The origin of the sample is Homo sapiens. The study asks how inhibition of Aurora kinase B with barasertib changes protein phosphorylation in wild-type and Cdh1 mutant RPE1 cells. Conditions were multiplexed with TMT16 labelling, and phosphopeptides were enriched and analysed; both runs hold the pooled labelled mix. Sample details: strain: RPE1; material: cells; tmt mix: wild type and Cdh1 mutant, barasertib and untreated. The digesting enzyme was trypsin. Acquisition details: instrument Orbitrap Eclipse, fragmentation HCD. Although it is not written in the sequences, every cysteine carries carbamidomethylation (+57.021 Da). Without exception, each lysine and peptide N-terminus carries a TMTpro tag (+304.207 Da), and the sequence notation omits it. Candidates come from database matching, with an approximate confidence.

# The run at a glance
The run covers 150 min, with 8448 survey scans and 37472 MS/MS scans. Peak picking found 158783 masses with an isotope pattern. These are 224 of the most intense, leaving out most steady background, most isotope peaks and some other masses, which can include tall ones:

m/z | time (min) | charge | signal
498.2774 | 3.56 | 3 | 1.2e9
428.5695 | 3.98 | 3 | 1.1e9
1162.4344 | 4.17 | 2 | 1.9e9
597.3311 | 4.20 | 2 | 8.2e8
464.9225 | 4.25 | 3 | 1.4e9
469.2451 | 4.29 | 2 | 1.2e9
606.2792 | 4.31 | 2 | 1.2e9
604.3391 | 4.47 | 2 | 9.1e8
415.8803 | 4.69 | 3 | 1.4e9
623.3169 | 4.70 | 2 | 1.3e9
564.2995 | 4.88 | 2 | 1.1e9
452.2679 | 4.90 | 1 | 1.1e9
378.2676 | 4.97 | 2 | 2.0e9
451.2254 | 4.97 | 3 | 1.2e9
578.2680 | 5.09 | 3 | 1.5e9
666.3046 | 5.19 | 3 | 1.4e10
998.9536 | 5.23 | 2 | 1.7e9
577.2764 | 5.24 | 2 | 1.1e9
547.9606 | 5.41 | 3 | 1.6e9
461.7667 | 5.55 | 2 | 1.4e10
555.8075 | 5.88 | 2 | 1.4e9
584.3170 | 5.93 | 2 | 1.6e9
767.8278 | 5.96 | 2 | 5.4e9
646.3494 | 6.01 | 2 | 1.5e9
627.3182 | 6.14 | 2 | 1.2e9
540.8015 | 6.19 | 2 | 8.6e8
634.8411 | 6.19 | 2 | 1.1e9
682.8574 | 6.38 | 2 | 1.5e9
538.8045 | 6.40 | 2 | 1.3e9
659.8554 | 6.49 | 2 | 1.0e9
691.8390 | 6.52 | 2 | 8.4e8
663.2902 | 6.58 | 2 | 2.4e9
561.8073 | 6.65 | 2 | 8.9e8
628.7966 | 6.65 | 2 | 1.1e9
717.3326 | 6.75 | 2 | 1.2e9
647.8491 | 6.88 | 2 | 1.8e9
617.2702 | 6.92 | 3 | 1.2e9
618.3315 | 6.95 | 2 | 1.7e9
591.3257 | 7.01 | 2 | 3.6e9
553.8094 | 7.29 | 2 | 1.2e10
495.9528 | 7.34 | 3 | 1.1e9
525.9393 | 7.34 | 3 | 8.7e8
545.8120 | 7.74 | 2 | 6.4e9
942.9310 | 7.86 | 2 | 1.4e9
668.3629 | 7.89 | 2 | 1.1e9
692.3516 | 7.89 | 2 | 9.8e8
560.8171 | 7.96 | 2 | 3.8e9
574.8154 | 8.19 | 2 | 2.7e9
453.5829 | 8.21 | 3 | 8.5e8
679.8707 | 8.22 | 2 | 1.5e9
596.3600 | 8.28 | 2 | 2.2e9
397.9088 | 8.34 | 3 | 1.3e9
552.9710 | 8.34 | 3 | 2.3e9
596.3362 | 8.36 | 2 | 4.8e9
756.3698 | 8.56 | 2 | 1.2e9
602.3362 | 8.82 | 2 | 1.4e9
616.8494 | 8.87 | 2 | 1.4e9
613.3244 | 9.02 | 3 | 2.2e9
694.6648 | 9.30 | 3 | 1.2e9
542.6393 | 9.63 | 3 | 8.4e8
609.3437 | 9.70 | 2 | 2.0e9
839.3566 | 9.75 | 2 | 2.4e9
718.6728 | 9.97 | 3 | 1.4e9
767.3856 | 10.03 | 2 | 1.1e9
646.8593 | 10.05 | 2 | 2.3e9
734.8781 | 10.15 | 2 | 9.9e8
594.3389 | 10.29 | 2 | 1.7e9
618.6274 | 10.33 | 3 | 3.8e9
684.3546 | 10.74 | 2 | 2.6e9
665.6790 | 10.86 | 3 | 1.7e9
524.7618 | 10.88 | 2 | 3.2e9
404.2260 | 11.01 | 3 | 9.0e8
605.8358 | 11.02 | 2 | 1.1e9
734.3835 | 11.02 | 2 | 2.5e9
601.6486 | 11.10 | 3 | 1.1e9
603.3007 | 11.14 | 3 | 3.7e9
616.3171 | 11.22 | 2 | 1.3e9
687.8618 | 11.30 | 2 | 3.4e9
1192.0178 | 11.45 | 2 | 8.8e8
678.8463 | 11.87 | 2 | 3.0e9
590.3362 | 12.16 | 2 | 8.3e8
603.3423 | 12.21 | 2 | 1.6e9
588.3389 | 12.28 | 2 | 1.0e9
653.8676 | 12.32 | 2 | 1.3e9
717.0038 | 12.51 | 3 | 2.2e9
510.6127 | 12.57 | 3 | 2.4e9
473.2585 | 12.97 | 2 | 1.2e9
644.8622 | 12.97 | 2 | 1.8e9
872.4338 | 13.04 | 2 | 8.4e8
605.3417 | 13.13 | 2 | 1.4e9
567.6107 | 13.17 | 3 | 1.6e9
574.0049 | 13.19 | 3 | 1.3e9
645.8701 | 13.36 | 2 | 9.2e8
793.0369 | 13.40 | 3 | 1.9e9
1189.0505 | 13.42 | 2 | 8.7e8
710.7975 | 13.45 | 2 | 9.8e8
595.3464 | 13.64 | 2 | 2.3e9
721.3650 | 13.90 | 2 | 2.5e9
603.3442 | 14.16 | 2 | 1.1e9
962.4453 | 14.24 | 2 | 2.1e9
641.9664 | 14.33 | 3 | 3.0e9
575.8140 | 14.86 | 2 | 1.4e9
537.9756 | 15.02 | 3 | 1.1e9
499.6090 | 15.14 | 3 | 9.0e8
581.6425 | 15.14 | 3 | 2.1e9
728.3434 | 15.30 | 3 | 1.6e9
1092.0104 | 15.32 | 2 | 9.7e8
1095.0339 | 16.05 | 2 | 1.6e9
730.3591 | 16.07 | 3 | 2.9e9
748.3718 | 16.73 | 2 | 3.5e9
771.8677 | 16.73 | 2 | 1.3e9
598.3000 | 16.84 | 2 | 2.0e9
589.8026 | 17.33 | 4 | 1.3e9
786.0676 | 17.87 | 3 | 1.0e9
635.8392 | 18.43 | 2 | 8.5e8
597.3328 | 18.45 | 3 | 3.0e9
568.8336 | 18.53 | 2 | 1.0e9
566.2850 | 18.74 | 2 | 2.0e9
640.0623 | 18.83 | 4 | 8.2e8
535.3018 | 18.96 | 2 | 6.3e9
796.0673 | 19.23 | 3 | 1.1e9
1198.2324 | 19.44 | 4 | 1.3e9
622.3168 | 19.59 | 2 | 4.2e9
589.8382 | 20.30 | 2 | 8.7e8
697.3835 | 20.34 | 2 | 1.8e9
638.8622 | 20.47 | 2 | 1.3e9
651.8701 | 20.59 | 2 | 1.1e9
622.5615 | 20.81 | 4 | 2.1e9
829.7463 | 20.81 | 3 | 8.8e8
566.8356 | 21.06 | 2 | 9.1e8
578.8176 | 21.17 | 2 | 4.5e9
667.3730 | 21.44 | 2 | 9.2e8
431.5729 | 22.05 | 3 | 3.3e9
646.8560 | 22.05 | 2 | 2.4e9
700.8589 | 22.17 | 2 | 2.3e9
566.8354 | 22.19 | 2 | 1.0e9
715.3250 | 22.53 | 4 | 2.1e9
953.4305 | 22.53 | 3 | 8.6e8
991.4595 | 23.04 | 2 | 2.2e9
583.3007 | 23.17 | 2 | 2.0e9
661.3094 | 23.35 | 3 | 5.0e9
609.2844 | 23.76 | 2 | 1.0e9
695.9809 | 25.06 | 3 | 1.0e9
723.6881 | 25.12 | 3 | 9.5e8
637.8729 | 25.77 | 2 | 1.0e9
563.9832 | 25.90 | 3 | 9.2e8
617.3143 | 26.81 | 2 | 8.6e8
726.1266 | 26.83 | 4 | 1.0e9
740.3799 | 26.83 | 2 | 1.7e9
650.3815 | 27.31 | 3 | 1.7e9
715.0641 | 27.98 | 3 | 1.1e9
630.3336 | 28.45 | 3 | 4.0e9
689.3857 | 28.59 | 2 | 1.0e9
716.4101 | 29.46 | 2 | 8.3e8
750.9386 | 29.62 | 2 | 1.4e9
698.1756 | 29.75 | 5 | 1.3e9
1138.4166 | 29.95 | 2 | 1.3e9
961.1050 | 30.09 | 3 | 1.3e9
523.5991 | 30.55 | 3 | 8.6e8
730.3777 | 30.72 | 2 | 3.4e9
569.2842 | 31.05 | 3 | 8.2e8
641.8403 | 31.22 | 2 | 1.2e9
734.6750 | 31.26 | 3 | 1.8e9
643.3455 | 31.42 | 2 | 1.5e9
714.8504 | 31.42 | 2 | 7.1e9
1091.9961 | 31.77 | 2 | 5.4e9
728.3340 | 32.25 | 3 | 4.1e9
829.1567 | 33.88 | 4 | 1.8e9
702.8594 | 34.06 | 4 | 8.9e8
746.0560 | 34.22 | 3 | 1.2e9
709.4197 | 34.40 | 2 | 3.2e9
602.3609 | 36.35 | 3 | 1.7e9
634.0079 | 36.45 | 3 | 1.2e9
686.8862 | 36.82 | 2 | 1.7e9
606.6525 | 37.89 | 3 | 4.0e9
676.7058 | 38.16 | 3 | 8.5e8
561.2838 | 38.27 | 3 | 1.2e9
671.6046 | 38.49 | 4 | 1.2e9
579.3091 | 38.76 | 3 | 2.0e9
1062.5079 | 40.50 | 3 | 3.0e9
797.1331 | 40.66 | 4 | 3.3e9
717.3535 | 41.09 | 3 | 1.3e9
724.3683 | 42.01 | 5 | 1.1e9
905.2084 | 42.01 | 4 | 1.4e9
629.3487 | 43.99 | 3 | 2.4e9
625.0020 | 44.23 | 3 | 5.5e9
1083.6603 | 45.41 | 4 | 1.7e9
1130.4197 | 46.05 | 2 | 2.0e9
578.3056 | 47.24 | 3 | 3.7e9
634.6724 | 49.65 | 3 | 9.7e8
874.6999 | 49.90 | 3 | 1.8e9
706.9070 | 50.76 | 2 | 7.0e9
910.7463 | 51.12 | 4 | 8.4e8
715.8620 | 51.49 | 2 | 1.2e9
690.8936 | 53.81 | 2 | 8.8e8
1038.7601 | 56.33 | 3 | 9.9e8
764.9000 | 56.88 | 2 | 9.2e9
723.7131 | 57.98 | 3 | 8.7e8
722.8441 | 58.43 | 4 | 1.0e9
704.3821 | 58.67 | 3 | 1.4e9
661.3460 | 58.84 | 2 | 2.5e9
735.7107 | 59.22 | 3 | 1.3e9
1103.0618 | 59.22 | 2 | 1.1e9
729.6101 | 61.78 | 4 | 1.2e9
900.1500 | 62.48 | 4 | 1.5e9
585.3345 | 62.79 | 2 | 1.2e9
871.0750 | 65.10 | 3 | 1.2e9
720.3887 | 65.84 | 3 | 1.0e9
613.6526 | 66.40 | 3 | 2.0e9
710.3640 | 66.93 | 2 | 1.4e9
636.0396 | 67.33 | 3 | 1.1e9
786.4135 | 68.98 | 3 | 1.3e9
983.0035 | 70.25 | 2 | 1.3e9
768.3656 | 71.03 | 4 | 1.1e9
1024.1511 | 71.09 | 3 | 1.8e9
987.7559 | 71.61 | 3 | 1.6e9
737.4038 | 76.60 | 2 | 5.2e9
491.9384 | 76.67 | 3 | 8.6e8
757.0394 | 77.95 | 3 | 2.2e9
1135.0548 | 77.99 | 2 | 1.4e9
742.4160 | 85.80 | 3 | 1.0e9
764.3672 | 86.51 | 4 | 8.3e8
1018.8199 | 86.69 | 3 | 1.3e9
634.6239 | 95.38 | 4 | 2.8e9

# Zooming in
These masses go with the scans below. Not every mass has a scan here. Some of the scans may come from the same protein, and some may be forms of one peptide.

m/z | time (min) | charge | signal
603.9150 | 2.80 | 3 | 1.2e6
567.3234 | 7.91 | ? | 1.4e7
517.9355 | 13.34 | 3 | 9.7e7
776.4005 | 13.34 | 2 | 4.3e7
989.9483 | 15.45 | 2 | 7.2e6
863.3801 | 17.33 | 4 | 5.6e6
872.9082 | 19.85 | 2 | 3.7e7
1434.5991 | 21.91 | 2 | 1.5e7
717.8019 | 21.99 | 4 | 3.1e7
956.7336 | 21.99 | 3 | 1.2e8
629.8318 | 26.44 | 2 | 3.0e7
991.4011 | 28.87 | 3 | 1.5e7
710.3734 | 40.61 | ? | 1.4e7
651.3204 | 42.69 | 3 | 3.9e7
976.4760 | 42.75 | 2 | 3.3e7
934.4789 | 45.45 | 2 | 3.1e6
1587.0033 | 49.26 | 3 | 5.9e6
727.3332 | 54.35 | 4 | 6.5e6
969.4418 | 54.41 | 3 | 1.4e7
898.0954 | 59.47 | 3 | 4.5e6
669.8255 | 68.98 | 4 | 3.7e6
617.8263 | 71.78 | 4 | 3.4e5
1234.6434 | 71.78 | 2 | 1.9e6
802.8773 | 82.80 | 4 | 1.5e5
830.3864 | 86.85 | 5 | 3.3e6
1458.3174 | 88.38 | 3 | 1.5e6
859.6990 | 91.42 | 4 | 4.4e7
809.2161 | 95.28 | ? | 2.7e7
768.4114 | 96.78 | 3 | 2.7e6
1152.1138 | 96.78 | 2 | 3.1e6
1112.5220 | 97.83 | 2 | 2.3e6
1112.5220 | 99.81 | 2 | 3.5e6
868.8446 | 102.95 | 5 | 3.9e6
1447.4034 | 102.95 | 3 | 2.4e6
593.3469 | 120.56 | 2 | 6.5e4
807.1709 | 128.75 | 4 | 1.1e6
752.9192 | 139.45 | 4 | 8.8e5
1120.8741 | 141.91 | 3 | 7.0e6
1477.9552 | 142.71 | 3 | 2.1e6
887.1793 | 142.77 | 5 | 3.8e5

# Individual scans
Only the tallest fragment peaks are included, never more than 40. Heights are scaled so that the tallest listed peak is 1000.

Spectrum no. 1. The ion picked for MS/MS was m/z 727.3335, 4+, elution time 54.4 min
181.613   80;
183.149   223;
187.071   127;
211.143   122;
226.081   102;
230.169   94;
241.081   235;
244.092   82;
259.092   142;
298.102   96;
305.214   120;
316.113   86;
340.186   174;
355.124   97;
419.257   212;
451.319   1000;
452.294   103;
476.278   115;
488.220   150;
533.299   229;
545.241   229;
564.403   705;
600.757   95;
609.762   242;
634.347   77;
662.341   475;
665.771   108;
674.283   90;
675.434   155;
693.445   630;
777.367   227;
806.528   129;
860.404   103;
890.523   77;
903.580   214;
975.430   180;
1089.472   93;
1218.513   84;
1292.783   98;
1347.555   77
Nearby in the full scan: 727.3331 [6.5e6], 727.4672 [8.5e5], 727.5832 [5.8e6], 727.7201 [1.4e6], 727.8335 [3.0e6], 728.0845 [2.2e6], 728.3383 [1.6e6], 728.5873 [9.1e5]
Annotated peaks: 451.319 y1, 564.403 y2, 693.445 y3, 806.528 y4, 903.580 y5, 452.294 y5^2+, 419.257 b1, 476.278 b2, 533.299 b3, 662.341 b4, 777.367 b5, 675.434 y3-H2O, 860.404 b6-H3PO4, 975.430 b7-H3PO4, 1089.472 b8-H3PO4, 1218.513 b9-H3PO4, 1347.555 b10-H3PO4, 634.347 a4, 183.149 internal PL-CO, 187.071 internal GE, 211.143 internal PL, 226.081 internal NE-H2O, 241.081 internal EE-H2O, 244.092 internal NE, 259.092 internal EE, 298.102 internal EEG-H2O, 316.113 internal EEG, 340.186 internal PLE, 305.214 whole tag
Putative peptide: NGGEDT(ph)DNEEGEEENPLEIK
ID confidence: confident
Source protein: Midasin (MDN1, Q9NU22)

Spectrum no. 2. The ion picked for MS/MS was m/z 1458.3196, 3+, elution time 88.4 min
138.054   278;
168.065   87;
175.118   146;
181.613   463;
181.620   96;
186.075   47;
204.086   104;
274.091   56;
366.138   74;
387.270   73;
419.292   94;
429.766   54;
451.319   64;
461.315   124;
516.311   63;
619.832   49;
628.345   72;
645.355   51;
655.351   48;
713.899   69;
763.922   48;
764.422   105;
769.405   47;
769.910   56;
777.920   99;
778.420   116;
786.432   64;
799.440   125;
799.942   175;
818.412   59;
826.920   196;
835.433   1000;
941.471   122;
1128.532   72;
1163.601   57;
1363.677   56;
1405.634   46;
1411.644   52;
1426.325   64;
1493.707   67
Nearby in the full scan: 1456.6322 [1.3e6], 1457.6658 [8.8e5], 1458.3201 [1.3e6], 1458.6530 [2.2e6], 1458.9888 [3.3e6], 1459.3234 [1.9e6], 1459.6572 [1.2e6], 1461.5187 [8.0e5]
Annotated peaks: 175.118 y1, 387.270 y3, 516.311 y4, 645.355 y5, 1163.601 y10, 1363.677 y12, 461.315 b1, 628.345 b7^2+, 777.920 b10^2+, 835.433 b11^2+, 941.471 b13^2+, 619.832 b7-NH3^2+, 655.351 b8-NH3^2+, 769.405 b10-NH3^2+, 826.920 b11-NH3^2+, 769.910 b10-NH3^2+ 13C, 778.420 b10^2+ 13C
Putative peptide: RPWRPEEAVEDPDEEDEDNTS(ph)EAENGFSLEEVLR
ID confidence: possible
Next best: RPWRPEEAVEDPDEEDEDNT(ph)SEAENGFSLEEVLR (unlikely)
Positional isomers that this scan does not fully resolve.
Source protein: CCAAT/enhancer-binding protein zeta (CEBPZ, Q03701)

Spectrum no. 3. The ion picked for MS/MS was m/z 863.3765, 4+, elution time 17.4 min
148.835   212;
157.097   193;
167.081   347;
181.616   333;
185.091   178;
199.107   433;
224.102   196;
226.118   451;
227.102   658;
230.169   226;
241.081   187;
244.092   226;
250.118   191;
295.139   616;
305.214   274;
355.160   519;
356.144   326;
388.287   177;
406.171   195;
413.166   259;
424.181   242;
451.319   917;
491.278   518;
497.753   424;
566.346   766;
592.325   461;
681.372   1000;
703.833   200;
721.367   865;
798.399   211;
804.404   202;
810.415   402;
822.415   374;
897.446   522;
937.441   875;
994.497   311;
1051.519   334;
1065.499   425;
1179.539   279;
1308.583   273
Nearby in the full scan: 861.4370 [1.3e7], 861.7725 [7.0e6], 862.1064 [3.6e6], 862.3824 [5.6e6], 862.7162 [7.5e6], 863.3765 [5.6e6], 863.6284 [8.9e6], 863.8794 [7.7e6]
Annotated peaks: 451.319 y1, 566.346 y2, 681.372 y3, 810.415 y4, 897.446 y5, 994.497 y6, 497.753 y6^2+, 1051.519 y7, 703.833 y10^2+, 491.278 b2, 592.325 b3, 721.367 b4, 822.415 b5, 937.441 b6, 1065.499 b7, 1179.539 b8, 1308.583 b9, 804.404 b5-H2O, 157.097 internal PS-CO, 167.081 internal PS-H2O, 185.091 internal PS, 199.107 internal EP-CO, 226.118 internal PQ, 227.102 internal EP, 244.092 internal DQ, 355.160 internal PQE, 356.144 internal EPE, 413.166 internal PEEG, 305.214 whole tag
Putative peptide: GETETDQNESQS(ph)PQEPEEGPSEDDK
ID confidence: likely
Next best: GETETDQNES(ph)QSPQEPEEGPSEDDK (unlikely)
Positional isomers that this scan does not fully resolve.
Source protein: Midasin (MDN1, Q9NU22)

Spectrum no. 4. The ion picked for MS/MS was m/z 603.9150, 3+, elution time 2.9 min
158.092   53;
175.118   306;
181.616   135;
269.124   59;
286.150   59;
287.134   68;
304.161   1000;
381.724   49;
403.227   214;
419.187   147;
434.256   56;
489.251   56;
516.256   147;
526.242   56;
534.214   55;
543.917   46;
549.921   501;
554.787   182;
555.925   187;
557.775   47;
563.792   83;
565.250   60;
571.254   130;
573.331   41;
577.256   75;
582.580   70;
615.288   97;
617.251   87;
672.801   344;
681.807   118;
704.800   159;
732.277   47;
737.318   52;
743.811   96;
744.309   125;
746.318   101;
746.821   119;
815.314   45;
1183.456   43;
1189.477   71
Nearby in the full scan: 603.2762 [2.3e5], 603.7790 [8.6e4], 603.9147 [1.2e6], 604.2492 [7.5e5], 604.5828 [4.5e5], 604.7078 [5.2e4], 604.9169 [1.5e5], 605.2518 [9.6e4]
Annotated peaks: 175.118 y1, 304.161 y2, 419.187 y3, 534.214 y4, 434.256 b1, 158.092 y1-NH3, 286.150 y2-H2O, 287.134 y2-NH3, 617.251 y5-H3PO4, 732.277 y6-H3PO4, 573.331 b2-NH3, 704.800 b9-H3PO4^2+, 571.254 p-H3PO4^3+, 582.580 p-CH4SO^3+
Putative peptide: ERENM(ox)DT(ph)DDER
ID confidence: confident
Source protein: 60S ribosomal export protein NMD3 (NMD3, Q96D46)

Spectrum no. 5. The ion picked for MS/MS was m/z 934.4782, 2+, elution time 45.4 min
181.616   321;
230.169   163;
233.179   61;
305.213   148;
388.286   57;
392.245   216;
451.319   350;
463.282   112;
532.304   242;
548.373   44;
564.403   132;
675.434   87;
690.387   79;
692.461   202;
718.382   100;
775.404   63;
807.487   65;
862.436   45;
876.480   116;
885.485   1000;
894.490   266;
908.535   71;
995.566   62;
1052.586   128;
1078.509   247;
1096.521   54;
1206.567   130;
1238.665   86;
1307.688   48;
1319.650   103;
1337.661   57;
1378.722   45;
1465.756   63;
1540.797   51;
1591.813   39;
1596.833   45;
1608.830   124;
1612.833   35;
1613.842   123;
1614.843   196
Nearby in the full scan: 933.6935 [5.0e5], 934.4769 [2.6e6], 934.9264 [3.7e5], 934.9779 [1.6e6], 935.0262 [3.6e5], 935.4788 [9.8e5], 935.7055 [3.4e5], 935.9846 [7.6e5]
Annotated peaks: 451.319 y1, 564.403 y2, 692.461 y3, 807.487 y4, 908.535 y5, 995.566 y6, 1052.586 y7, 1238.665 y8, 392.245 b1, 463.282 b2, 675.434 y3-NH3, 1307.688 y9-H3PO4, 1378.722 y10-H3PO4, 532.304 b3-H3PO4, 718.382 b4-H3PO4, 775.404 b5-H3PO4, 862.436 b6-H3PO4, 1078.509 b8-H3PO4, 1206.567 b9-H3PO4, 1319.650 b10-H3PO4, 885.485 p-H3PO4^2+, 305.213 whole tag
Putative peptide: SAS(ph)WGSTDQLK
ID confidence: confident
Source protein: Protein FAM117B (FAM117B, Q6P1L5)

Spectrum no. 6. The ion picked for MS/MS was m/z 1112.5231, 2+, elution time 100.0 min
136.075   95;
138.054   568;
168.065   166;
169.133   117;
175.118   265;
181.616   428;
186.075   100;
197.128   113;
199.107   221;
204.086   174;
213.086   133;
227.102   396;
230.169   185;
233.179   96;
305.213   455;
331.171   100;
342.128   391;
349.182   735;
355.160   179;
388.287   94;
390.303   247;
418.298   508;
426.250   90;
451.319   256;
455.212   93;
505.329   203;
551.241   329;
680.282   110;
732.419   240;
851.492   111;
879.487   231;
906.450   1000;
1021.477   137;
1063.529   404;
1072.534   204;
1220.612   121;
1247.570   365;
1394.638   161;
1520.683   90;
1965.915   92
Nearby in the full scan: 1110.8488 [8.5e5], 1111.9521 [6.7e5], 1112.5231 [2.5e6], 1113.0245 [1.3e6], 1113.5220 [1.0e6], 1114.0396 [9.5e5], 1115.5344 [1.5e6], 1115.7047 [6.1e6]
Annotated peaks: 175.118 y1, 349.182 y3, 551.241 y5, 680.282 y6, 906.450 y8, 1021.477 y9, 1247.570 y11, 1394.638 y12, 418.298 b1, 505.329 b2, 331.171 y3-H2O, 1520.683 y14-H3PO4, 732.419 b5-H3PO4, 879.487 b6-H3PO4, 1220.612 b9-H3PO4, 390.303 a1, 1063.529 p-H3PO4^2+, 199.107 internal PE-CO, 227.102 internal PE, 342.128 internal PED, 455.212 internal PEDL, 305.213 whole tag
Putative peptide: LSTGS(ph)FPEDLLESDSSR
ID confidence: probable
Next best: LST(ph)GSFPEDLLESDSSR (unlikely)
Positional isomers that this scan does not fully resolve.
Source protein: Rho guanine nucleotide exchange factor 11 (ARHGEF11, O15085)

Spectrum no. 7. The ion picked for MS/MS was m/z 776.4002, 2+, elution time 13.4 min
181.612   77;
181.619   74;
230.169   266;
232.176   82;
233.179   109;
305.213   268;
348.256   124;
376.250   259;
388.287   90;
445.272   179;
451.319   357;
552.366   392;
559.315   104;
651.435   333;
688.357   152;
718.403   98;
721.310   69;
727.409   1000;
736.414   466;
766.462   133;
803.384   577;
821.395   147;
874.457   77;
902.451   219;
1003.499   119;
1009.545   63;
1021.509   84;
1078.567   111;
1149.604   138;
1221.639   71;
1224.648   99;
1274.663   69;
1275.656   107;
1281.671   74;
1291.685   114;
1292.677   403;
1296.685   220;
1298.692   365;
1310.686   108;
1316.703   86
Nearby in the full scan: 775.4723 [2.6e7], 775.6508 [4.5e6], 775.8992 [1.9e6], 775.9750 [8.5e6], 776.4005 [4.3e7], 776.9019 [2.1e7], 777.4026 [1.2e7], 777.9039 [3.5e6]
Annotated peaks: 451.319 y1, 552.366 y2, 651.435 y3, 766.462 y4, 1009.545 y6, 376.250 b1, 1078.567 y7-H3PO4, 445.272 b2-H3PO4, 559.315 b3-H3PO4, 688.357 b4-H3PO4, 803.384 b5-H3PO4, 902.451 b6-H3PO4, 1003.499 b7-H3PO4, 348.256 a1, 727.409 p-H3PO4^2+, 305.213 whole tag
Putative peptide: AS(ph)NEDVTK
ID confidence: confident
Source protein: PC4 and SFRS1-interacting protein (PSIP1, O75475)

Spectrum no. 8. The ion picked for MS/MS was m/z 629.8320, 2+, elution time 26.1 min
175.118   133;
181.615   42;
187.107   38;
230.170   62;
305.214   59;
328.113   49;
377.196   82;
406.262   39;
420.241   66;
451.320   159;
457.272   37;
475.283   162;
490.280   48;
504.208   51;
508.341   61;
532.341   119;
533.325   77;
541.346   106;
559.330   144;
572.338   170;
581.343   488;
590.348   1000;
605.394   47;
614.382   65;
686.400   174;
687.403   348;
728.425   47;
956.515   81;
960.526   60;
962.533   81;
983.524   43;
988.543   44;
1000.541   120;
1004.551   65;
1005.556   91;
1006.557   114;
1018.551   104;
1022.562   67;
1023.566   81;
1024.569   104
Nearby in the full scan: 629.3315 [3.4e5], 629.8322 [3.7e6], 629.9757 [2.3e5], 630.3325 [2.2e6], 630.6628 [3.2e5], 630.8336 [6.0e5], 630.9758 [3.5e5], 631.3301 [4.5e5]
Annotated peaks: 175.118 y1, 377.196 y3, 490.280 y4, 686.400 y6, 406.262 b1, 475.283 b2-H3PO4, 572.338 b3-H3PO4, 305.214 whole tag
Putative peptide: TS(ph)PVIMAR
ID confidence: confident
Source protein: Rho guanine nucleotide exchange factor 11 (ARHGEF11, O15085)

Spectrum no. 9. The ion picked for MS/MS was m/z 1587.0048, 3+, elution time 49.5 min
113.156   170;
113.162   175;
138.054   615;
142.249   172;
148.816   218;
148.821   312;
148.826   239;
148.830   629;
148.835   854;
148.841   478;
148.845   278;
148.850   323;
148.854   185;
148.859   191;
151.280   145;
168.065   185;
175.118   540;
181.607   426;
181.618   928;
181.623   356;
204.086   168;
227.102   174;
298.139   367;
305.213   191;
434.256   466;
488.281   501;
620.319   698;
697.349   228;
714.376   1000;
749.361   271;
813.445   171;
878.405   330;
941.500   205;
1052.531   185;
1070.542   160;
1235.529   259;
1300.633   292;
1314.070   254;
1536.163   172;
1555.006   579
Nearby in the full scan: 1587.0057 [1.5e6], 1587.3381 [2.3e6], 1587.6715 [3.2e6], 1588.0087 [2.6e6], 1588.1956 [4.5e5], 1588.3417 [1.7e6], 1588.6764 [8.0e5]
Annotated peaks: 175.118 y1, 488.281 y4, 714.376 y6, 813.445 y7, 941.500 y8, 1070.542 y9, 1300.633 y11, 434.256 b1, 620.319 b3, 749.361 b4, 878.405 b5, 1235.529 b9, 697.349 y6-NH3, 1052.531 y9-H2O, 298.139 internal PEA, 305.213 whole tag
Putative peptide: EADEEGGENGPADQGFQPQEEEEREDS(ph)DTEEQVPEALER
ID confidence: probable
Source protein: Midasin (MDN1, Q9NU22)

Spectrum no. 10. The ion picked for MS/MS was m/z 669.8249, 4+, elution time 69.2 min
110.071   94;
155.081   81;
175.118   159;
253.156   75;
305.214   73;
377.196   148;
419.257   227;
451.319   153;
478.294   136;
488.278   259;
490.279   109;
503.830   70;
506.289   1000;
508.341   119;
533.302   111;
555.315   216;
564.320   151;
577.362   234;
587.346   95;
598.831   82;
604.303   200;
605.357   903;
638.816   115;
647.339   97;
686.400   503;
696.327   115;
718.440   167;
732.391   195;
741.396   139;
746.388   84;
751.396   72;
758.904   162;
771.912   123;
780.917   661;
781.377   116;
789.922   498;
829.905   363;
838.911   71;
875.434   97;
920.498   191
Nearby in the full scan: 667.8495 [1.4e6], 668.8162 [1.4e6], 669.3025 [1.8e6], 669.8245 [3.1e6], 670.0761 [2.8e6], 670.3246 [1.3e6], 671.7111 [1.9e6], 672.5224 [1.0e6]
Compared with scan 8, this peptide measures about 1417.62 Da heavier. The peaks in common include that scan's y1, y3, y4 and y6.
Annotated peaks: 175.118 y1, 377.196 y3, 490.279 y4, 686.400 y6, 604.303 y10^2+, 419.257 b1, 506.289 b2, 605.357 b3, 718.440 b4, 920.498 b6, 555.315 y10-H3PO4^2+, 638.816 y11-H3PO4^2+, 696.327 y12-H3PO4^2+, 781.377 y14-H3PO4^2+, 829.905 y15-H3PO4^2+, 488.278 b2-H2O, 587.346 b3-H2O, 478.294 a2, 577.362 a3, 155.081 internal PG, 305.214 whole tag
Putative peptide: NSVLSDPGLDS(ph)PRTS(ph)PVIMAR
ID confidence: probable
Next best: NSVLSDPGLDS(ph)PRT(ph)SPVIMAR (unlikely)
Positional isomers that this scan does not fully resolve.
Source protein: Rho guanine nucleotide exchange factor 11 (ARHGEF11, O15085)

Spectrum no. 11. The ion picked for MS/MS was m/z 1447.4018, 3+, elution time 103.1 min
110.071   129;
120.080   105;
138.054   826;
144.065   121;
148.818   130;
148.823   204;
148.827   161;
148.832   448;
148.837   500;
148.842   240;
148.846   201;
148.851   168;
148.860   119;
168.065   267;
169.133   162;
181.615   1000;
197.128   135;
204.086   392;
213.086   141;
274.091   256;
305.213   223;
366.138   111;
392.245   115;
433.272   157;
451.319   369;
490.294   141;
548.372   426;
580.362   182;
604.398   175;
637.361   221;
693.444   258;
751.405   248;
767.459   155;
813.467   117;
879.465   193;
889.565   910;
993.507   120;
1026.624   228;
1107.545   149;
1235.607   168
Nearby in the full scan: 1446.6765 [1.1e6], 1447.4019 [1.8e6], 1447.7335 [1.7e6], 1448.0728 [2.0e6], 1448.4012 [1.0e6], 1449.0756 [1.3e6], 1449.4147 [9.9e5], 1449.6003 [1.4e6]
Annotated peaks: 451.319 y1, 580.362 y2, 693.444 y3, 889.565 y5, 1026.624 y6, 433.272 b2, 490.294 b3, 637.361 b4, 751.405 b5, 879.465 b6, 993.507 b7, 1107.545 b8, 1235.607 b10, 110.071 immonium H, 120.080 immonium F, 305.213 whole tag
Putative peptide: GAGFNQNNGAGSENFGLGVVPVSAS(ph)PSSVEVHPVLEK
ID confidence: unlikely
Next best: GAGFNQNNGAGSENFGLGVVPVSASPSS(ph)VEVHPVLEK (unlikely); GAGFNQNNGAGSENFGLGVVPVSASPS(ph)SVEVHPVLEK (unlikely); GAGFNQNNGAGSENFGLGVVPVS(ph)ASPSSVEVHPVLEK (unlikely)
Positional isomers that this scan does not fully resolve.
Source protein: YTH domain-containing family protein 3 (YTHDF3, Q7Z739), if the peptide is right

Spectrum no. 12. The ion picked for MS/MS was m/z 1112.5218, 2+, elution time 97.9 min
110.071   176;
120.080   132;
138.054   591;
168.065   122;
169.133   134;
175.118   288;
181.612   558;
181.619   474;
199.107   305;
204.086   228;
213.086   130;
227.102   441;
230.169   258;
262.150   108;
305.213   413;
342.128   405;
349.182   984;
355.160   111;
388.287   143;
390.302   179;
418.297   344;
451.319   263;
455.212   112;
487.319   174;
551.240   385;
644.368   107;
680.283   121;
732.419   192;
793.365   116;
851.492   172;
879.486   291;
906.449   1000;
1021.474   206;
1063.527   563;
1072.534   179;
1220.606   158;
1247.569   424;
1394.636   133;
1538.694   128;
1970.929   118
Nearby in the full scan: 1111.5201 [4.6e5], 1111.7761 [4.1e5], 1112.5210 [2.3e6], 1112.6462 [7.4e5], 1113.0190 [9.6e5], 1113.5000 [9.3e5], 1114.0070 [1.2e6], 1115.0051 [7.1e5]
Same precursor as scan 6, but 2 min earlier. A modification may sit on another residue here, which would move the fragments between the two sites. The peaks in common include scan 6's y1, y3, y5, y6, y8, y9, y11 and y12.
Annotated peaks: 175.118 y1, 262.150 y2, 349.182 y3, 551.240 y5, 680.283 y6, 793.365 y7, 906.449 y8, 1021.474 y9, 1247.569 y11, 1394.636 y12, 1538.694 y14, 418.297 b1, 487.319 b2-H3PO4, 732.419 b5-H3PO4, 879.486 b6-H3PO4, 1220.606 b9-H3PO4, 390.302 a1, 1063.527 p-H3PO4^2+, 199.107 internal PE-CO, 227.102 internal PE, 342.128 internal PED, 455.212 internal PEDL, 120.080 immonium F, 305.213 whole tag
Putative peptide: LS(ph)TGSFPEDLLESDSSR
ID confidence: likely
Next best: LST(ph)GSFPEDLLESDSSR (unlikely)
Positional isomers that this scan does not fully resolve.
Source protein: Rho guanine nucleotide exchange factor 11 (ARHGEF11, O15085)

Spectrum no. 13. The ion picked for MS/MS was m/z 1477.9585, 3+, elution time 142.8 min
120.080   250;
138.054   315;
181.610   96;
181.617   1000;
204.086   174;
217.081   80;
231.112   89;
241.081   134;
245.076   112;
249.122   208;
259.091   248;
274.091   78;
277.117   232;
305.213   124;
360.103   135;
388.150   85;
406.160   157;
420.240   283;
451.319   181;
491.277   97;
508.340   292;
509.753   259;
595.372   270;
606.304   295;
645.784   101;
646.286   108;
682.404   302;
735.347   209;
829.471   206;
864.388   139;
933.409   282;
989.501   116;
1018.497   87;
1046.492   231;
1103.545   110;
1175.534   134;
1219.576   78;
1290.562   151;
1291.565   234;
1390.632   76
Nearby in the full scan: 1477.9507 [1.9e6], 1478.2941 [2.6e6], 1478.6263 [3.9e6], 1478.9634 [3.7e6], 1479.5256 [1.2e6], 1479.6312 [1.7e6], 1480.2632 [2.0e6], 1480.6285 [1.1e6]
Annotated peaks: 451.319 y1, 508.340 y2, 595.372 y3, 682.404 y4, 829.471 y5, 989.501 y6, 1103.545 y7, 420.240 b1, 491.277 b2, 606.304 b3, 735.347 b4, 864.388 b5, 933.409 b6-H3PO4, 1046.492 b7-H3PO4, 1175.534 b8-H3PO4, 1290.562 b9-H3PO4, 217.081 internal DT, 231.112 internal TF-H2O, 241.081 internal EE-H2O, 245.076 internal DE, 249.122 internal TF, 259.091 internal EE, 277.117 internal EF, 360.103 internal DDE, 388.150 internal EEF-H2O, 406.160 internal EEF, 120.080 immonium F, 305.213 whole tag, 1291.565 b9-H3PO4 13C
Putative peptide: DADEES(ph)IEDVDDEEFEELIDTFEDDNCFSSGK
ID confidence: confident
Source protein: CCAAT/enhancer-binding protein zeta (CEBPZ, Q03701)

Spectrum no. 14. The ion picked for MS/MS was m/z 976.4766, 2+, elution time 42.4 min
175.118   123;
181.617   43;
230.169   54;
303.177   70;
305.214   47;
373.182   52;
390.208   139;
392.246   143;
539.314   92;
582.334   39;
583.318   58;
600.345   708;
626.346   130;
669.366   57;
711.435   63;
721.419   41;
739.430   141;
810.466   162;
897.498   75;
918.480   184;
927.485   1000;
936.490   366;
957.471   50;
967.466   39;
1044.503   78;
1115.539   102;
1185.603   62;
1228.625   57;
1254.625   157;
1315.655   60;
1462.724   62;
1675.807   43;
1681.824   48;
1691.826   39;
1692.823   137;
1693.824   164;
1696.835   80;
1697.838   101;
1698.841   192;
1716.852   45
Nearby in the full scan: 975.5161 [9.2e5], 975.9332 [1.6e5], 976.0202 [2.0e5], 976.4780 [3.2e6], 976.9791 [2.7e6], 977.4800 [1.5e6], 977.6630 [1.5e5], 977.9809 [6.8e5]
Annotated peaks: 175.118 y1, 303.177 y2, 390.208 y3, 600.345 y5, 392.246 b1, 539.314 b2, 626.346 b3, 739.430 b4, 810.466 b5, 897.498 b6, 1185.603 b9, 373.182 y3-NH3, 582.334 y5-H2O, 583.318 y5-NH3, 669.366 y6-H3PO4, 957.471 y9-H3PO4, 1044.503 y10-H3PO4, 1115.539 y11-H3PO4, 1228.625 y12-H3PO4, 1315.655 y13-H3PO4, 1462.724 y14-H3PO4, 721.419 b4-H2O, 1254.625 b10-H3PO4, 711.435 a4, 927.485 p-H3PO4^2+, 967.466 p-H2O^2+, 305.214 whole tag
Putative peptide: SFSLASSSNS(ph)PISQR
ID confidence: confident
Source protein: Oxysterol-binding protein-related protein 11 (OSBPL11, Q9BXB4)

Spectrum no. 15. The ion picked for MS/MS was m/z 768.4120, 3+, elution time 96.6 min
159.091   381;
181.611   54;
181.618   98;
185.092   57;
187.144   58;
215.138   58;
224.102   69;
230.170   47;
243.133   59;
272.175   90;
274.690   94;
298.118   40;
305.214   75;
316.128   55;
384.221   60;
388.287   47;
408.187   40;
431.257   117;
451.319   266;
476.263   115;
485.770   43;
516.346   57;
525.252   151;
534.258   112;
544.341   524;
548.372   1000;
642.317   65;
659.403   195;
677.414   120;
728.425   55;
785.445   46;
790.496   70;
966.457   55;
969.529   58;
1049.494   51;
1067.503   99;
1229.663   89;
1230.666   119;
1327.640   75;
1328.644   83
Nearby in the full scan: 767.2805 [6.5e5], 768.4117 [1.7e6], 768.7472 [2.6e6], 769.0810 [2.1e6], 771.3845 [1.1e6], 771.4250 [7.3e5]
Annotated peaks: 451.319 y1, 548.372 y2, 274.690 y2^2+, 677.414 y3, 790.496 y4, 642.317 b3, 1327.640 b10, 659.403 y3-H2O, 431.257 b2-H3PO4, 544.341 b3-H3PO4, 728.425 b5-H3PO4, 785.445 b6-H3PO4, 966.457 b7-H2O, 1067.503 b8-H2O, 1229.663 b10-H3PO4, 185.092 internal PS, 187.144 internal TI-CO, 215.138 internal TI, 243.133 internal IE, 298.118 internal EW-H2O, 316.128 internal EW, 159.091 immonium W, 305.214 whole tag, 1230.666 b10-H3PO4 13C, 1328.644 b10 13C
Putative peptide: GS(ph)LPSGTTIEWLEPK
ID confidence: confident
Source protein: Oxysterol-binding protein-related protein 11 (OSBPL11, Q9BXB4)

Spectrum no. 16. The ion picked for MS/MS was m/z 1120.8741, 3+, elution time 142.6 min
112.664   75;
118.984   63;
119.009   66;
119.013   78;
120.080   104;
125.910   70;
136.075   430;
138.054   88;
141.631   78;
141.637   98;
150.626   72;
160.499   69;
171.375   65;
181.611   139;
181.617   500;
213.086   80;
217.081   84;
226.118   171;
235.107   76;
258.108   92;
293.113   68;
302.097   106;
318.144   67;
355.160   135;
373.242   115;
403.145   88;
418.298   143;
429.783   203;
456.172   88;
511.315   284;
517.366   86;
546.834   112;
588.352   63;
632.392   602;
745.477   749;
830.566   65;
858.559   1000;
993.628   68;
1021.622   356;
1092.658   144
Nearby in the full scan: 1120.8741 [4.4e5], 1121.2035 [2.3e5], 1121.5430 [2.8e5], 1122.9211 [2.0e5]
Annotated peaks: -
Putative peptide: none found

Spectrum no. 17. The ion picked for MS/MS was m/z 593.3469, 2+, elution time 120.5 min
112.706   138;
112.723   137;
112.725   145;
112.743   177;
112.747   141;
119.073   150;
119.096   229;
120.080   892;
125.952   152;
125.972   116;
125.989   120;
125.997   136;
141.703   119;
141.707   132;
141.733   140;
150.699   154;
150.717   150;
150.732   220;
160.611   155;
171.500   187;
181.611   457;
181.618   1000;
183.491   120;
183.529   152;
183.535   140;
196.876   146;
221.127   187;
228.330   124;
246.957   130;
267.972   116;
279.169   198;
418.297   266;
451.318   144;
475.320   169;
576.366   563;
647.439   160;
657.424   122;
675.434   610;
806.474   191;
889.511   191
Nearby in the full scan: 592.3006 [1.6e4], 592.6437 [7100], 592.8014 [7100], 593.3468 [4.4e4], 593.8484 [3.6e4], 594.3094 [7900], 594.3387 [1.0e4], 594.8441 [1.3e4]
Annotated peaks: 279.169 y2, 418.297 b1, 475.320 b2, 576.366 b3, 675.434 b4, 806.474 b5, 657.424 b4-H2O, 889.511 b6-H2O, 647.439 a4, 120.080 immonium F
Putative peptide: IGTVMTFL
ID confidence: confident
Source protein: D-dopachrome decarboxylase (DDT, P30046)

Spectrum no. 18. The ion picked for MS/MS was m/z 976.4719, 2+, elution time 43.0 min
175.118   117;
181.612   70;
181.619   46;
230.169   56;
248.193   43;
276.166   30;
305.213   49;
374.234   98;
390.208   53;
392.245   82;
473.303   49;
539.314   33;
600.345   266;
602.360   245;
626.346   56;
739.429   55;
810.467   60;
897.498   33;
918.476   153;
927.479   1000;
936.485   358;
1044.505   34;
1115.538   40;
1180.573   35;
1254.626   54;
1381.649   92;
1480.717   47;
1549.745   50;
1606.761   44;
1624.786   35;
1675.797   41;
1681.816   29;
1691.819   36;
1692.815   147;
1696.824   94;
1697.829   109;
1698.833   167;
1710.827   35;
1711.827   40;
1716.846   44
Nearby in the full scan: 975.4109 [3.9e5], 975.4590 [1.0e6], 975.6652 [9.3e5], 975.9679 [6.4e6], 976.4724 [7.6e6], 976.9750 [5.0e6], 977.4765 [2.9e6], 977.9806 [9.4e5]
Same precursor as scan 14. Recurring here: scan 14's b2, b3, b4, b5, b6, y1, y3 and y5.
Annotated peaks: 175.118 y1, 390.208 y3, 600.345 y5, 392.245 b1, 539.314 b2, 626.346 b3, 739.429 b4, 810.467 b5, 897.498 b6, 1044.505 y10-H3PO4, 1115.538 y11-H3PO4, 1254.626 b10-H3PO4, 927.479 p-H3PO4^2+, 305.213 whole tag
Putative peptide: SFSLASSSNS(ph)PISQR
ID confidence: likely
Next best: SFSLASSS(ph)NSPISQR (unlikely); SFSLASS(ph)SNSPISQR (unlikely)
Positional isomers that this scan does not fully resolve.
Source protein: Oxysterol-binding protein-related protein 11 (OSBPL11, Q9BXB4)

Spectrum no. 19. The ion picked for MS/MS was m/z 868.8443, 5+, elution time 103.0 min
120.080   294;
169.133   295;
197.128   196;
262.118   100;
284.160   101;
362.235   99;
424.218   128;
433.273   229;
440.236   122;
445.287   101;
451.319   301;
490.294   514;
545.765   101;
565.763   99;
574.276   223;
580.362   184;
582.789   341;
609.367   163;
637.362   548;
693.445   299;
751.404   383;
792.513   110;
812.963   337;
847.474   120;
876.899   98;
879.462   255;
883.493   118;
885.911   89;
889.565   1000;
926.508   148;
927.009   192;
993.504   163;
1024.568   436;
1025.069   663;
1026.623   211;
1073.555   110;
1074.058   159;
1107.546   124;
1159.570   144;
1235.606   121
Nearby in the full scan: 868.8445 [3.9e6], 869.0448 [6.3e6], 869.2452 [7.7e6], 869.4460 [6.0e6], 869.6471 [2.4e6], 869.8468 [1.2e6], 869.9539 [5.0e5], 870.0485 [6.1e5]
Annotated peaks: 451.319 y1, 580.362 y2, 693.445 y3, 792.513 y4, 889.565 y5, 445.287 y5^2+, 1026.623 y6, 812.963 y12^2+, 1073.555 y17^2+, 362.235 b1, 433.273 b2, 490.294 b3, 637.362 b4, 751.404 b5, 879.462 b6, 993.504 b7, 1107.546 b8, 1235.606 b10, 847.474 y13-H3PO4^2+, 926.508 y15-H3PO4^2+, 1024.568 y17-H3PO4^2+, 609.367 a4, 169.133 internal VP-CO, 197.128 internal VP, 262.118 internal FN, 284.160 internal PVS, 120.080 immonium F, 927.009 y15-H3PO4^2+ 13C, 1025.069 y17-H3PO4^2+ 13C, 1074.058 y17^2+ 13C
Putative peptide: GAGFNQNNGAGSENFGLGVVPVSAS(ph)PSSVEVHPVLEK
ID confidence: probable
Source protein: YTH domain-containing family protein 3 (YTHDF3, Q7Z739)

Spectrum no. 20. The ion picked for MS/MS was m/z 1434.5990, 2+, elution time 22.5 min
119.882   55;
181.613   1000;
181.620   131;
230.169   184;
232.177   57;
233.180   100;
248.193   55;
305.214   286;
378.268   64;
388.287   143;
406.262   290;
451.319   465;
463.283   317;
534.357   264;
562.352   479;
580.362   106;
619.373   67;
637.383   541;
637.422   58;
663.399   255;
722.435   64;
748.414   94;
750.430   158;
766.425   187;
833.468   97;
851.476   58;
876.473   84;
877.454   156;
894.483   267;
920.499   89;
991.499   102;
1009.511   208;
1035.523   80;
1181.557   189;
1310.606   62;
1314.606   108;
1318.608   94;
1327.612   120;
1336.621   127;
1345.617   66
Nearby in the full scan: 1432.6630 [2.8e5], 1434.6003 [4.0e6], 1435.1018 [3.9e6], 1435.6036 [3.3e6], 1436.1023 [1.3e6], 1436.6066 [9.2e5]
Annotated peaks: 451.319 y1, 580.362 y2, 637.383 y3, 766.425 y4, 894.483 y5, 1009.511 y6, 1181.557 y8, 1310.606 y9, 406.262 b1, 463.283 b2, 562.352 b3, 663.399 b4, 750.430 b5, 851.476 b6, 619.373 y3-H2O, 748.414 y4-H2O, 876.473 y5-H2O, 877.454 y5-NH3, 991.499 y6-H2O, 833.468 b6-H2O, 920.499 b7-H3PO4, 1035.523 b8-H3PO4, 378.268 a1, 534.357 a3, 722.435 a5, 305.214 whole tag
Putative peptide: TGVTSTS(ph)DS(ph)EEEGDDQEGEK
ID confidence: probable
Source protein: PC4 and SFRS1-interacting protein (PSIP1, O75475)

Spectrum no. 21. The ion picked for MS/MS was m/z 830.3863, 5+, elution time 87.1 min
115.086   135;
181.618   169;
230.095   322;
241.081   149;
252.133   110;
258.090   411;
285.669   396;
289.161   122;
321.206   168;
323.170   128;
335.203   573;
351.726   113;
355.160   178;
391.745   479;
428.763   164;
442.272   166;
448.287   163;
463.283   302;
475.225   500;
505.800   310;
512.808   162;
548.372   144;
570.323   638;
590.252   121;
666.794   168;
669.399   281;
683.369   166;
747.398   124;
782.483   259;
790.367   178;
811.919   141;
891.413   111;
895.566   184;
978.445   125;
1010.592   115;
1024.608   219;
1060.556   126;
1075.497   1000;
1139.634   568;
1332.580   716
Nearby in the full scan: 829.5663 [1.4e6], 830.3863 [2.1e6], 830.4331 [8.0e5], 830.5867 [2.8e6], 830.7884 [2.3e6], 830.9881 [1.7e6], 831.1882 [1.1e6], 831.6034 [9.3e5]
Annotated peaks: 289.161 y2, 475.225 y4, 590.252 y5, 790.367 y7, 891.413 y8, 978.445 y9, 1075.497 y10, 1332.580 y12, 666.794 y12^2+, 442.272 b1, 285.669 b2^2+, 669.399 b3, 335.203 b3^2+, 782.483 b4, 391.745 b4^2+, 895.566 b5, 448.287 b5^2+, 1024.608 b6, 512.808 b6^2+, 1139.634 b7, 683.369 b9^2+, 747.398 b10^2+, 811.919 b11^2+, 230.095 internal PC-CO, 258.090 internal PC, 355.160 internal PEQ
Putative peptide: HQVLLEDPEQEGS(ph)AEEEELGVLPCPSTSLDGENR
ID confidence: confident
Source protein: Rho guanine nucleotide exchange factor 11 (ARHGEF11, O15085)

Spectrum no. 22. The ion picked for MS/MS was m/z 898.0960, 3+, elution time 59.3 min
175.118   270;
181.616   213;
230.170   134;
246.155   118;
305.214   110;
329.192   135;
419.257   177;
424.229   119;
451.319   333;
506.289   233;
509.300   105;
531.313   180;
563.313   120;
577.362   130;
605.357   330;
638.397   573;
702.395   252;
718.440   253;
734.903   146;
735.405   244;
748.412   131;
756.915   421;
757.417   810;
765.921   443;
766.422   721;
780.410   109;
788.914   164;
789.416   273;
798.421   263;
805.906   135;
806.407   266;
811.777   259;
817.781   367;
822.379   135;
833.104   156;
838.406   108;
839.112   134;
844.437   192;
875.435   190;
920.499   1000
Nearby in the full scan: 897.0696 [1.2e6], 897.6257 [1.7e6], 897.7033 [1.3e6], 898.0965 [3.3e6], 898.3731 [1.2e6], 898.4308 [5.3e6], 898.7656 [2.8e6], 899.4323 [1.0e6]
Relative to scan 10, the neutral mass is about 16.00 Da heavier. The peaks in common include scan 10's b1, b2, b3, b4, b6 and y1. Shifted by that mass: that scan's y6 to 702.395.
Annotated peaks: 175.118 y1, 246.155 y2, 702.395 y6, 419.257 b1, 506.289 b2, 605.357 b3, 718.440 b4, 920.499 b6, 329.192 y3-CH4SO, 638.397 y6-CH4SO, 563.313 y10-H3PO4^2+, 577.362 a3, 305.214 whole tag
Putative peptide: NSVLSDPGLDS(ph)PRTS(ph)PVIM(ox)AR
ID confidence: likely
Next best: NSVLSDPGLDS(ph)PRT(ph)SPVIM(ox)AR (unlikely)
Positional isomers that this scan does not fully resolve.
Source protein: Rho guanine nucleotide exchange factor 11 (ARHGEF11, O15085)

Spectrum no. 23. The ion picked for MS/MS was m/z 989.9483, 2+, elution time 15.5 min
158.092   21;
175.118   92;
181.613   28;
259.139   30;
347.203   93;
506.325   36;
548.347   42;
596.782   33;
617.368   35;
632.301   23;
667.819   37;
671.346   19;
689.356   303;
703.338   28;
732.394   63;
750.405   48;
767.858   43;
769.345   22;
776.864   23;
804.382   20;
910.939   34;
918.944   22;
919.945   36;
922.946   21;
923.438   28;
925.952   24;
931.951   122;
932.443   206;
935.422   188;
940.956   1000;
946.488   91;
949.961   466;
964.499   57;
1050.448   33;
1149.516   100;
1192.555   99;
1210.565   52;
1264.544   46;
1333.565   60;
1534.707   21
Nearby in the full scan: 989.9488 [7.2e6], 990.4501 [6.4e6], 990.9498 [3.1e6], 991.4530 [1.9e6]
Annotated peaks: 175.118 y1, 347.203 y3, 689.356 y7, 804.382 y8, 935.422 y9, 1050.448 y10, 1149.516 y11, 1264.544 y12, 548.347 b2, 158.092 y1-NH3, 259.139 y2-NH3, 671.346 y7-H2O, 1333.565 y13-H3PO4, 617.368 b3-H3PO4, 732.394 b4-H3PO4, 946.488 b6-H3PO4, 1192.555 b8-H3PO4, 596.782 b8-H3PO4^2+, 632.301 b9-H3PO4^2+, 667.819 b10-H3PO4^2+, 703.338 b11-H3PO4^2+, 1534.707 b12-H3PO4, 767.858 b12-H3PO4^2+, 940.956 p-H3PO4^2+
Putative peptide: SRS(ph)DVDMDAAAEATR
ID confidence: confident
Source protein: Rho guanine nucleotide exchange factor 11 (ARHGEF11, O15085)

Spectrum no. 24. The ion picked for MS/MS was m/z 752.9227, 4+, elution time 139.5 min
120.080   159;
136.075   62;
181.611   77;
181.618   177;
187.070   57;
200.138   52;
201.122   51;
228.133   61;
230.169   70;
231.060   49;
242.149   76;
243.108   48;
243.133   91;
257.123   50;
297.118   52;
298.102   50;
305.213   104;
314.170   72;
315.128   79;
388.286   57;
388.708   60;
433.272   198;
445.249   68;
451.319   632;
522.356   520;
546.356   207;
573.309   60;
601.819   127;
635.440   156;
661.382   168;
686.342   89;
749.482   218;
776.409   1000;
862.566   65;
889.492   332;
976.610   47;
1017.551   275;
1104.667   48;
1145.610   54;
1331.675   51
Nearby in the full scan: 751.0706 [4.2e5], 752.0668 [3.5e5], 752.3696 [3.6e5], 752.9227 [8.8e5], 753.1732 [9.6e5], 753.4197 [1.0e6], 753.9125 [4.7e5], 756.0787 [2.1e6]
Annotated peaks: 451.319 y1, 522.356 y2, 635.440 y3, 749.482 y4, 862.566 y5, 976.610 y6, 1104.667 y7, 433.272 b2, 546.356 b3, 661.382 b4, 776.409 b5, 889.492 b6, 1017.551 b7, 1145.610 b8, 1331.675 b10, 187.070 internal GE, 200.138 internal NL-CO, 228.133 internal NL, 231.060 internal DD, 242.149 internal LQ, 243.108 internal QN, 243.133 internal EL, 257.123 internal QQ, 297.118 internal QGE-H2O, 314.170 internal LEA, 315.128 internal QGE, 120.080 immonium F, 305.213 whole tag
Putative peptide: GAIDDLQQGELEAFIQNLNLAK
ID confidence: confident
Source protein: CCAAT/enhancer-binding protein zeta (CEBPZ, Q03701)

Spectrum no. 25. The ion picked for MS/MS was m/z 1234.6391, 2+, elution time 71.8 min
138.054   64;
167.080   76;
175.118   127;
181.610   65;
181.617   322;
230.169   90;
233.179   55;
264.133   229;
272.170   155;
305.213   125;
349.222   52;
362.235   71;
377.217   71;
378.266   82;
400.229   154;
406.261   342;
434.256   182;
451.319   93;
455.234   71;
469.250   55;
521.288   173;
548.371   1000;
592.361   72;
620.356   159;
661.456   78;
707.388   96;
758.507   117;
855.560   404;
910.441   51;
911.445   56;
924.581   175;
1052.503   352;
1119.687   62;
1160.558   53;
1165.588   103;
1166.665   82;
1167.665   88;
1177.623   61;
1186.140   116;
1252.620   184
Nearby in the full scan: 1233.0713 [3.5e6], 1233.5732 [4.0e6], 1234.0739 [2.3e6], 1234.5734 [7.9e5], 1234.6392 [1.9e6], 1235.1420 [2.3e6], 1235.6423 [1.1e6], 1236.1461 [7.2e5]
Annotated peaks: 451.319 y1, 548.371 y2, 661.456 y3, 758.507 y4, 855.560 y5, 434.256 b1, 521.288 b2, 620.356 b3, 707.388 b4, 1052.503 b7, 1165.588 b8, 1252.620 b9, 924.581 y6-H3PO4, 406.261 a1, 592.361 a3, 305.213 whole tag
Putative peptide: ESVSTEDLSPPS(ph)PPLPK
ID confidence: probable
Source protein: RE1-silencing transcription factor (REST, Q13127)

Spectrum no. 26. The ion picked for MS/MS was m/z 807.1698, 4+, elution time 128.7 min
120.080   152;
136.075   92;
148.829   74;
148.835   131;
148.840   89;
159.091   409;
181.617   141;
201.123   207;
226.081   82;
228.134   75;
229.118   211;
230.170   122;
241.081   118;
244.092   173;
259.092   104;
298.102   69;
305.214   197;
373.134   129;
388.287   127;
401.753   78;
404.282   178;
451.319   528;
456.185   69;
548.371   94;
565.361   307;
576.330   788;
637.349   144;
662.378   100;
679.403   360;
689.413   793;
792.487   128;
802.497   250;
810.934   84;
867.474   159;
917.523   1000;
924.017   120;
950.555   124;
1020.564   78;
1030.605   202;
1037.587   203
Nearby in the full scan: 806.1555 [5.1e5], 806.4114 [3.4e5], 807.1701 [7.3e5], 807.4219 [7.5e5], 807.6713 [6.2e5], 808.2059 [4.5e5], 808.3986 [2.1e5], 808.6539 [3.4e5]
Annotated peaks: 451.319 y1, 565.361 y2, 679.403 y3, 792.487 y4, 950.555 y6, 1037.587 y7, 404.282 b1, 576.330 b3, 689.413 b4, 802.497 b5, 917.523 b6, 1030.605 b7, 662.378 y3-NH3, 1020.564 y7-NH3, 201.123 internal DI-CO, 226.081 internal NE-H2O, 228.134 internal IN, 229.118 internal DI, 241.081 internal EE-H2O, 244.092 internal NE, 259.092 internal EE, 373.134 internal NEE, 159.091 immonium W, 305.214 whole tag
Putative peptide: VGDIIDINEEVEEGWWSGTLNNK
ID confidence: confident
Source protein: CD2-associated protein (CD2AP, Q9Y5K6)

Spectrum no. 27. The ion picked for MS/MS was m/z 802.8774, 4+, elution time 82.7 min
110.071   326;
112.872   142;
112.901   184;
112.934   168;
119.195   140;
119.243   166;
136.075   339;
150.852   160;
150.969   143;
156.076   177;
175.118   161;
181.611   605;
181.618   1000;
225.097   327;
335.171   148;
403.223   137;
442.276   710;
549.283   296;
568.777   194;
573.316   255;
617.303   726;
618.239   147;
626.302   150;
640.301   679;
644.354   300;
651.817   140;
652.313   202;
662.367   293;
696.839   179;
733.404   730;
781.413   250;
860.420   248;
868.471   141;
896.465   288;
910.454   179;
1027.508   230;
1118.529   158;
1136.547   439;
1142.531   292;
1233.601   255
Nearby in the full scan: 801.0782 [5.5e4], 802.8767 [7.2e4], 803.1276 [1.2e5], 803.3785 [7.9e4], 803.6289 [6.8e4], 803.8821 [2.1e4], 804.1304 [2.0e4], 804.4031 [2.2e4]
Annotated peaks: -
Putative peptide: unknown

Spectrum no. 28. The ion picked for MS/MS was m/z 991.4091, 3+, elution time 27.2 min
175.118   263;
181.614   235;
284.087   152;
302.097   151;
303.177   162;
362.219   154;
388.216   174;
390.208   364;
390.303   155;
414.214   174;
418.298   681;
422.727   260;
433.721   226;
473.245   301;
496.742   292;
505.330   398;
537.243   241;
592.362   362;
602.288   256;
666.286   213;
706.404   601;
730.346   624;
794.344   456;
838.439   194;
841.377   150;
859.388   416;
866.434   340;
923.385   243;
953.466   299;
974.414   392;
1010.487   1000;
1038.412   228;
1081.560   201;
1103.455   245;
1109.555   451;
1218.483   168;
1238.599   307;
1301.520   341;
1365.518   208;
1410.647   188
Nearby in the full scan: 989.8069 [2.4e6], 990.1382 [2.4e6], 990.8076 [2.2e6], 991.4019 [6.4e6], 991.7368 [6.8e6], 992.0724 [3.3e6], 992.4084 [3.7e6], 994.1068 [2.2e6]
Annotated peaks: 175.118 y1, 303.177 y2, 390.208 y3, 537.243 y4, 666.286 y5, 794.344 y7, 923.385 y8, 1038.412 y9, 418.298 b1, 505.330 b2, 592.362 b3, 706.404 b4, 866.434 b5, 953.466 b6, 1010.487 b7, 1109.555 b8, 1238.599 b9, 1410.647 b11, 473.245 y4-CH4SO, 602.288 y5-CH4SO, 730.346 y7-CH4SO, 859.388 y8-CH4SO, 974.414 y9-CH4SO, 1103.455 y10-CH4SO, 1218.483 y11-CH4SO, 1365.518 y12-H3PO4, 390.303 a1, 838.439 a5, 1081.560 a8, 284.087 internal EGD-H2O, 302.097 internal EGD
Putative peptide: LSSNCSGVEGDVT(ph)DEDEGAEM(ox)SQR
ID confidence: confident
Source protein: Inactive phospholipase C-like protein 2 (PLCL2, Q9UPR0)

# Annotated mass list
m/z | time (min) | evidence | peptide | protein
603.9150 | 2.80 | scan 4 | ERENM(ox)DT(ph)DDER | NMD3
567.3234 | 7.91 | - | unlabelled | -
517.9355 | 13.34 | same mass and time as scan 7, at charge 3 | AS(ph)NEDVTK | PSIP1
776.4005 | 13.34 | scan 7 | AS(ph)NEDVTK | PSIP1
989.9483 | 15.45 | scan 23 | SRS(ph)DVDMDAAAEATR | ARHGEF11
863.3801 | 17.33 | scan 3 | GETETDQNESQS(ph)PQEPEEGPSEDDK (site uncertain) | MDN1
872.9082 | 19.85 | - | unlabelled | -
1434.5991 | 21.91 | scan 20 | TGVTSTS(ph)DS(ph)EEEGDDQEGEK | PSIP1
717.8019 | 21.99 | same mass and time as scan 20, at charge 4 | TGVTSTS(ph)DS(ph)EEEGDDQEGEK | PSIP1
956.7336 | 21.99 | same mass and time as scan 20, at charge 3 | TGVTSTS(ph)DS(ph)EEEGDDQEGEK | PSIP1
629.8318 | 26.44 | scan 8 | TS(ph)PVIMAR | ARHGEF11
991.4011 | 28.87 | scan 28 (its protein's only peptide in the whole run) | LSSNCSGVEGDVT(ph)DEDEGAEM(ox)SQR | PLCL2 (rests on one peptide)
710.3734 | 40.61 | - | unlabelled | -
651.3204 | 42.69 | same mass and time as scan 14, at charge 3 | SFSLASSSNS(ph)PISQR | OSBPL11
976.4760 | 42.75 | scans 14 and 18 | SFSLASSSNS(ph)PISQR | OSBPL11
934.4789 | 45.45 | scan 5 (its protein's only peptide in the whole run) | SAS(ph)WGSTDQLK | FAM117B (rests on one peptide)
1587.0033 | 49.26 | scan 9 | EADEEGGENGPADQGFQPQEEEEREDS(ph)DTEEQVPEALER | MDN1
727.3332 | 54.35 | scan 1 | NGGEDT(ph)DNEEGEEENPLEIK | MDN1
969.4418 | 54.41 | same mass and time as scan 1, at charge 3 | NGGEDT(ph)DNEEGEEENPLEIK | MDN1
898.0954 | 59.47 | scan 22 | NSVLSDPGLDS(ph)PRTS(ph)PVIM(ox)AR (site uncertain) | ARHGEF11
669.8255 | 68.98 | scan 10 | NSVLSDPGLDS(ph)PRTS(ph)PVIMAR (site uncertain) | ARHGEF11
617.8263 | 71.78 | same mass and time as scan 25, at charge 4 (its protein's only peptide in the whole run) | ESVSTEDLSPPS(ph)PPLPK | REST (rests on one peptide)
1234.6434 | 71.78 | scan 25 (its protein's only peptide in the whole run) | ESVSTEDLSPPS(ph)PPLPK | REST (rests on one peptide)
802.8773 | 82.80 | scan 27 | unlabelled | -
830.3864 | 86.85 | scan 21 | HQVLLEDPEQEGS(ph)AEEEELGVLPCPSTSLDGENR | ARHGEF11
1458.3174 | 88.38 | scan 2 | RPWRPEEAVEDPDEEDEDNTS(ph)EAENGFSLEEVLR (site uncertain) | CEBPZ
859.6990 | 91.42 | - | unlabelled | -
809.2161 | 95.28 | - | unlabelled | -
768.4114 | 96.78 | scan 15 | GS(ph)LPSGTTIEWLEPK | OSBPL11
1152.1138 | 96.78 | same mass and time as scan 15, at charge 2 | GS(ph)LPSGTTIEWLEPK | OSBPL11
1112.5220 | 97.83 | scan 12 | LS(ph)TGSFPEDLLESDSSR (site uncertain) | ARHGEF11
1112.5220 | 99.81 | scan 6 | LSTGS(ph)FPEDLLESDSSR (site uncertain) | ARHGEF11
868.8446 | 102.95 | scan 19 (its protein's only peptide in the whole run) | GAGFNQNNGAGSENFGLGVVPVSAS(ph)PSSVEVHPVLEK | YTHDF3 (rests on one peptide)
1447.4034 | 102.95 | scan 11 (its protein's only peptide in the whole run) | GAGFNQNNGAGSENFGLGVVPVSAS(ph)PSSVEVHPVLEK (only a guess) | YTHDF3, if the peptide is right (rests on one peptide)
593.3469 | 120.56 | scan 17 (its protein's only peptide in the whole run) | IGTVMTFL | DDT (rests on one peptide)
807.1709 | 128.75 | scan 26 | VGDIIDINEEVEEGWWSGTLNNK | CD2AP
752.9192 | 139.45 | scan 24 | GAIDDLQQGELEAFIQNLNLAK | CEBPZ
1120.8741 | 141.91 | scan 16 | unlabelled | -
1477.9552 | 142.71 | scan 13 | DADEES(ph)IEDVDDEEFEELIDTFEDDNCFSSGK | CEBPZ
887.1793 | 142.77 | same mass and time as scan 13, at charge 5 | DADEES(ph)IEDVDDEEFEELIDTFEDDNCFSSGK | CEBPZ

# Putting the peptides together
- Scans 1, 3 and 9: 3 peptides of Midasin (MDN1, Q9NU22). These scans cover residues 4893-4912, 4926-4950 and 4989-5027 of its 5596 residues.
- Scans 2, 13 and 24: 3 peptides of CCAAT/enhancer-binding protein zeta (CEBPZ, Q03701). These scans cover residues 14-47, 74-95 and 830-861 of its 1054 residues.
- Scans 6, 8, 10, 12, 21, 22 and 23: 5 peptides of Rho guanine nucleotide exchange factor 11 (ARHGEF11, O15085). These scans cover residues 241-261, 588-604, 633-647 and 1143-1176 of its 1522 residues.
- Scans 7 and 20: 2 peptides of PC4 and SFRS1-interacting protein (PSIP1, O75475). These scans cover residues 128-135 and 267-286 of its 530 residues.
- Scans 14, 15 and 18: 2 peptides of Oxysterol-binding protein-related protein 11 (OSBPL11, Q9BXB4). These scans cover residues 172-186 and 285-299 of its 747 residues.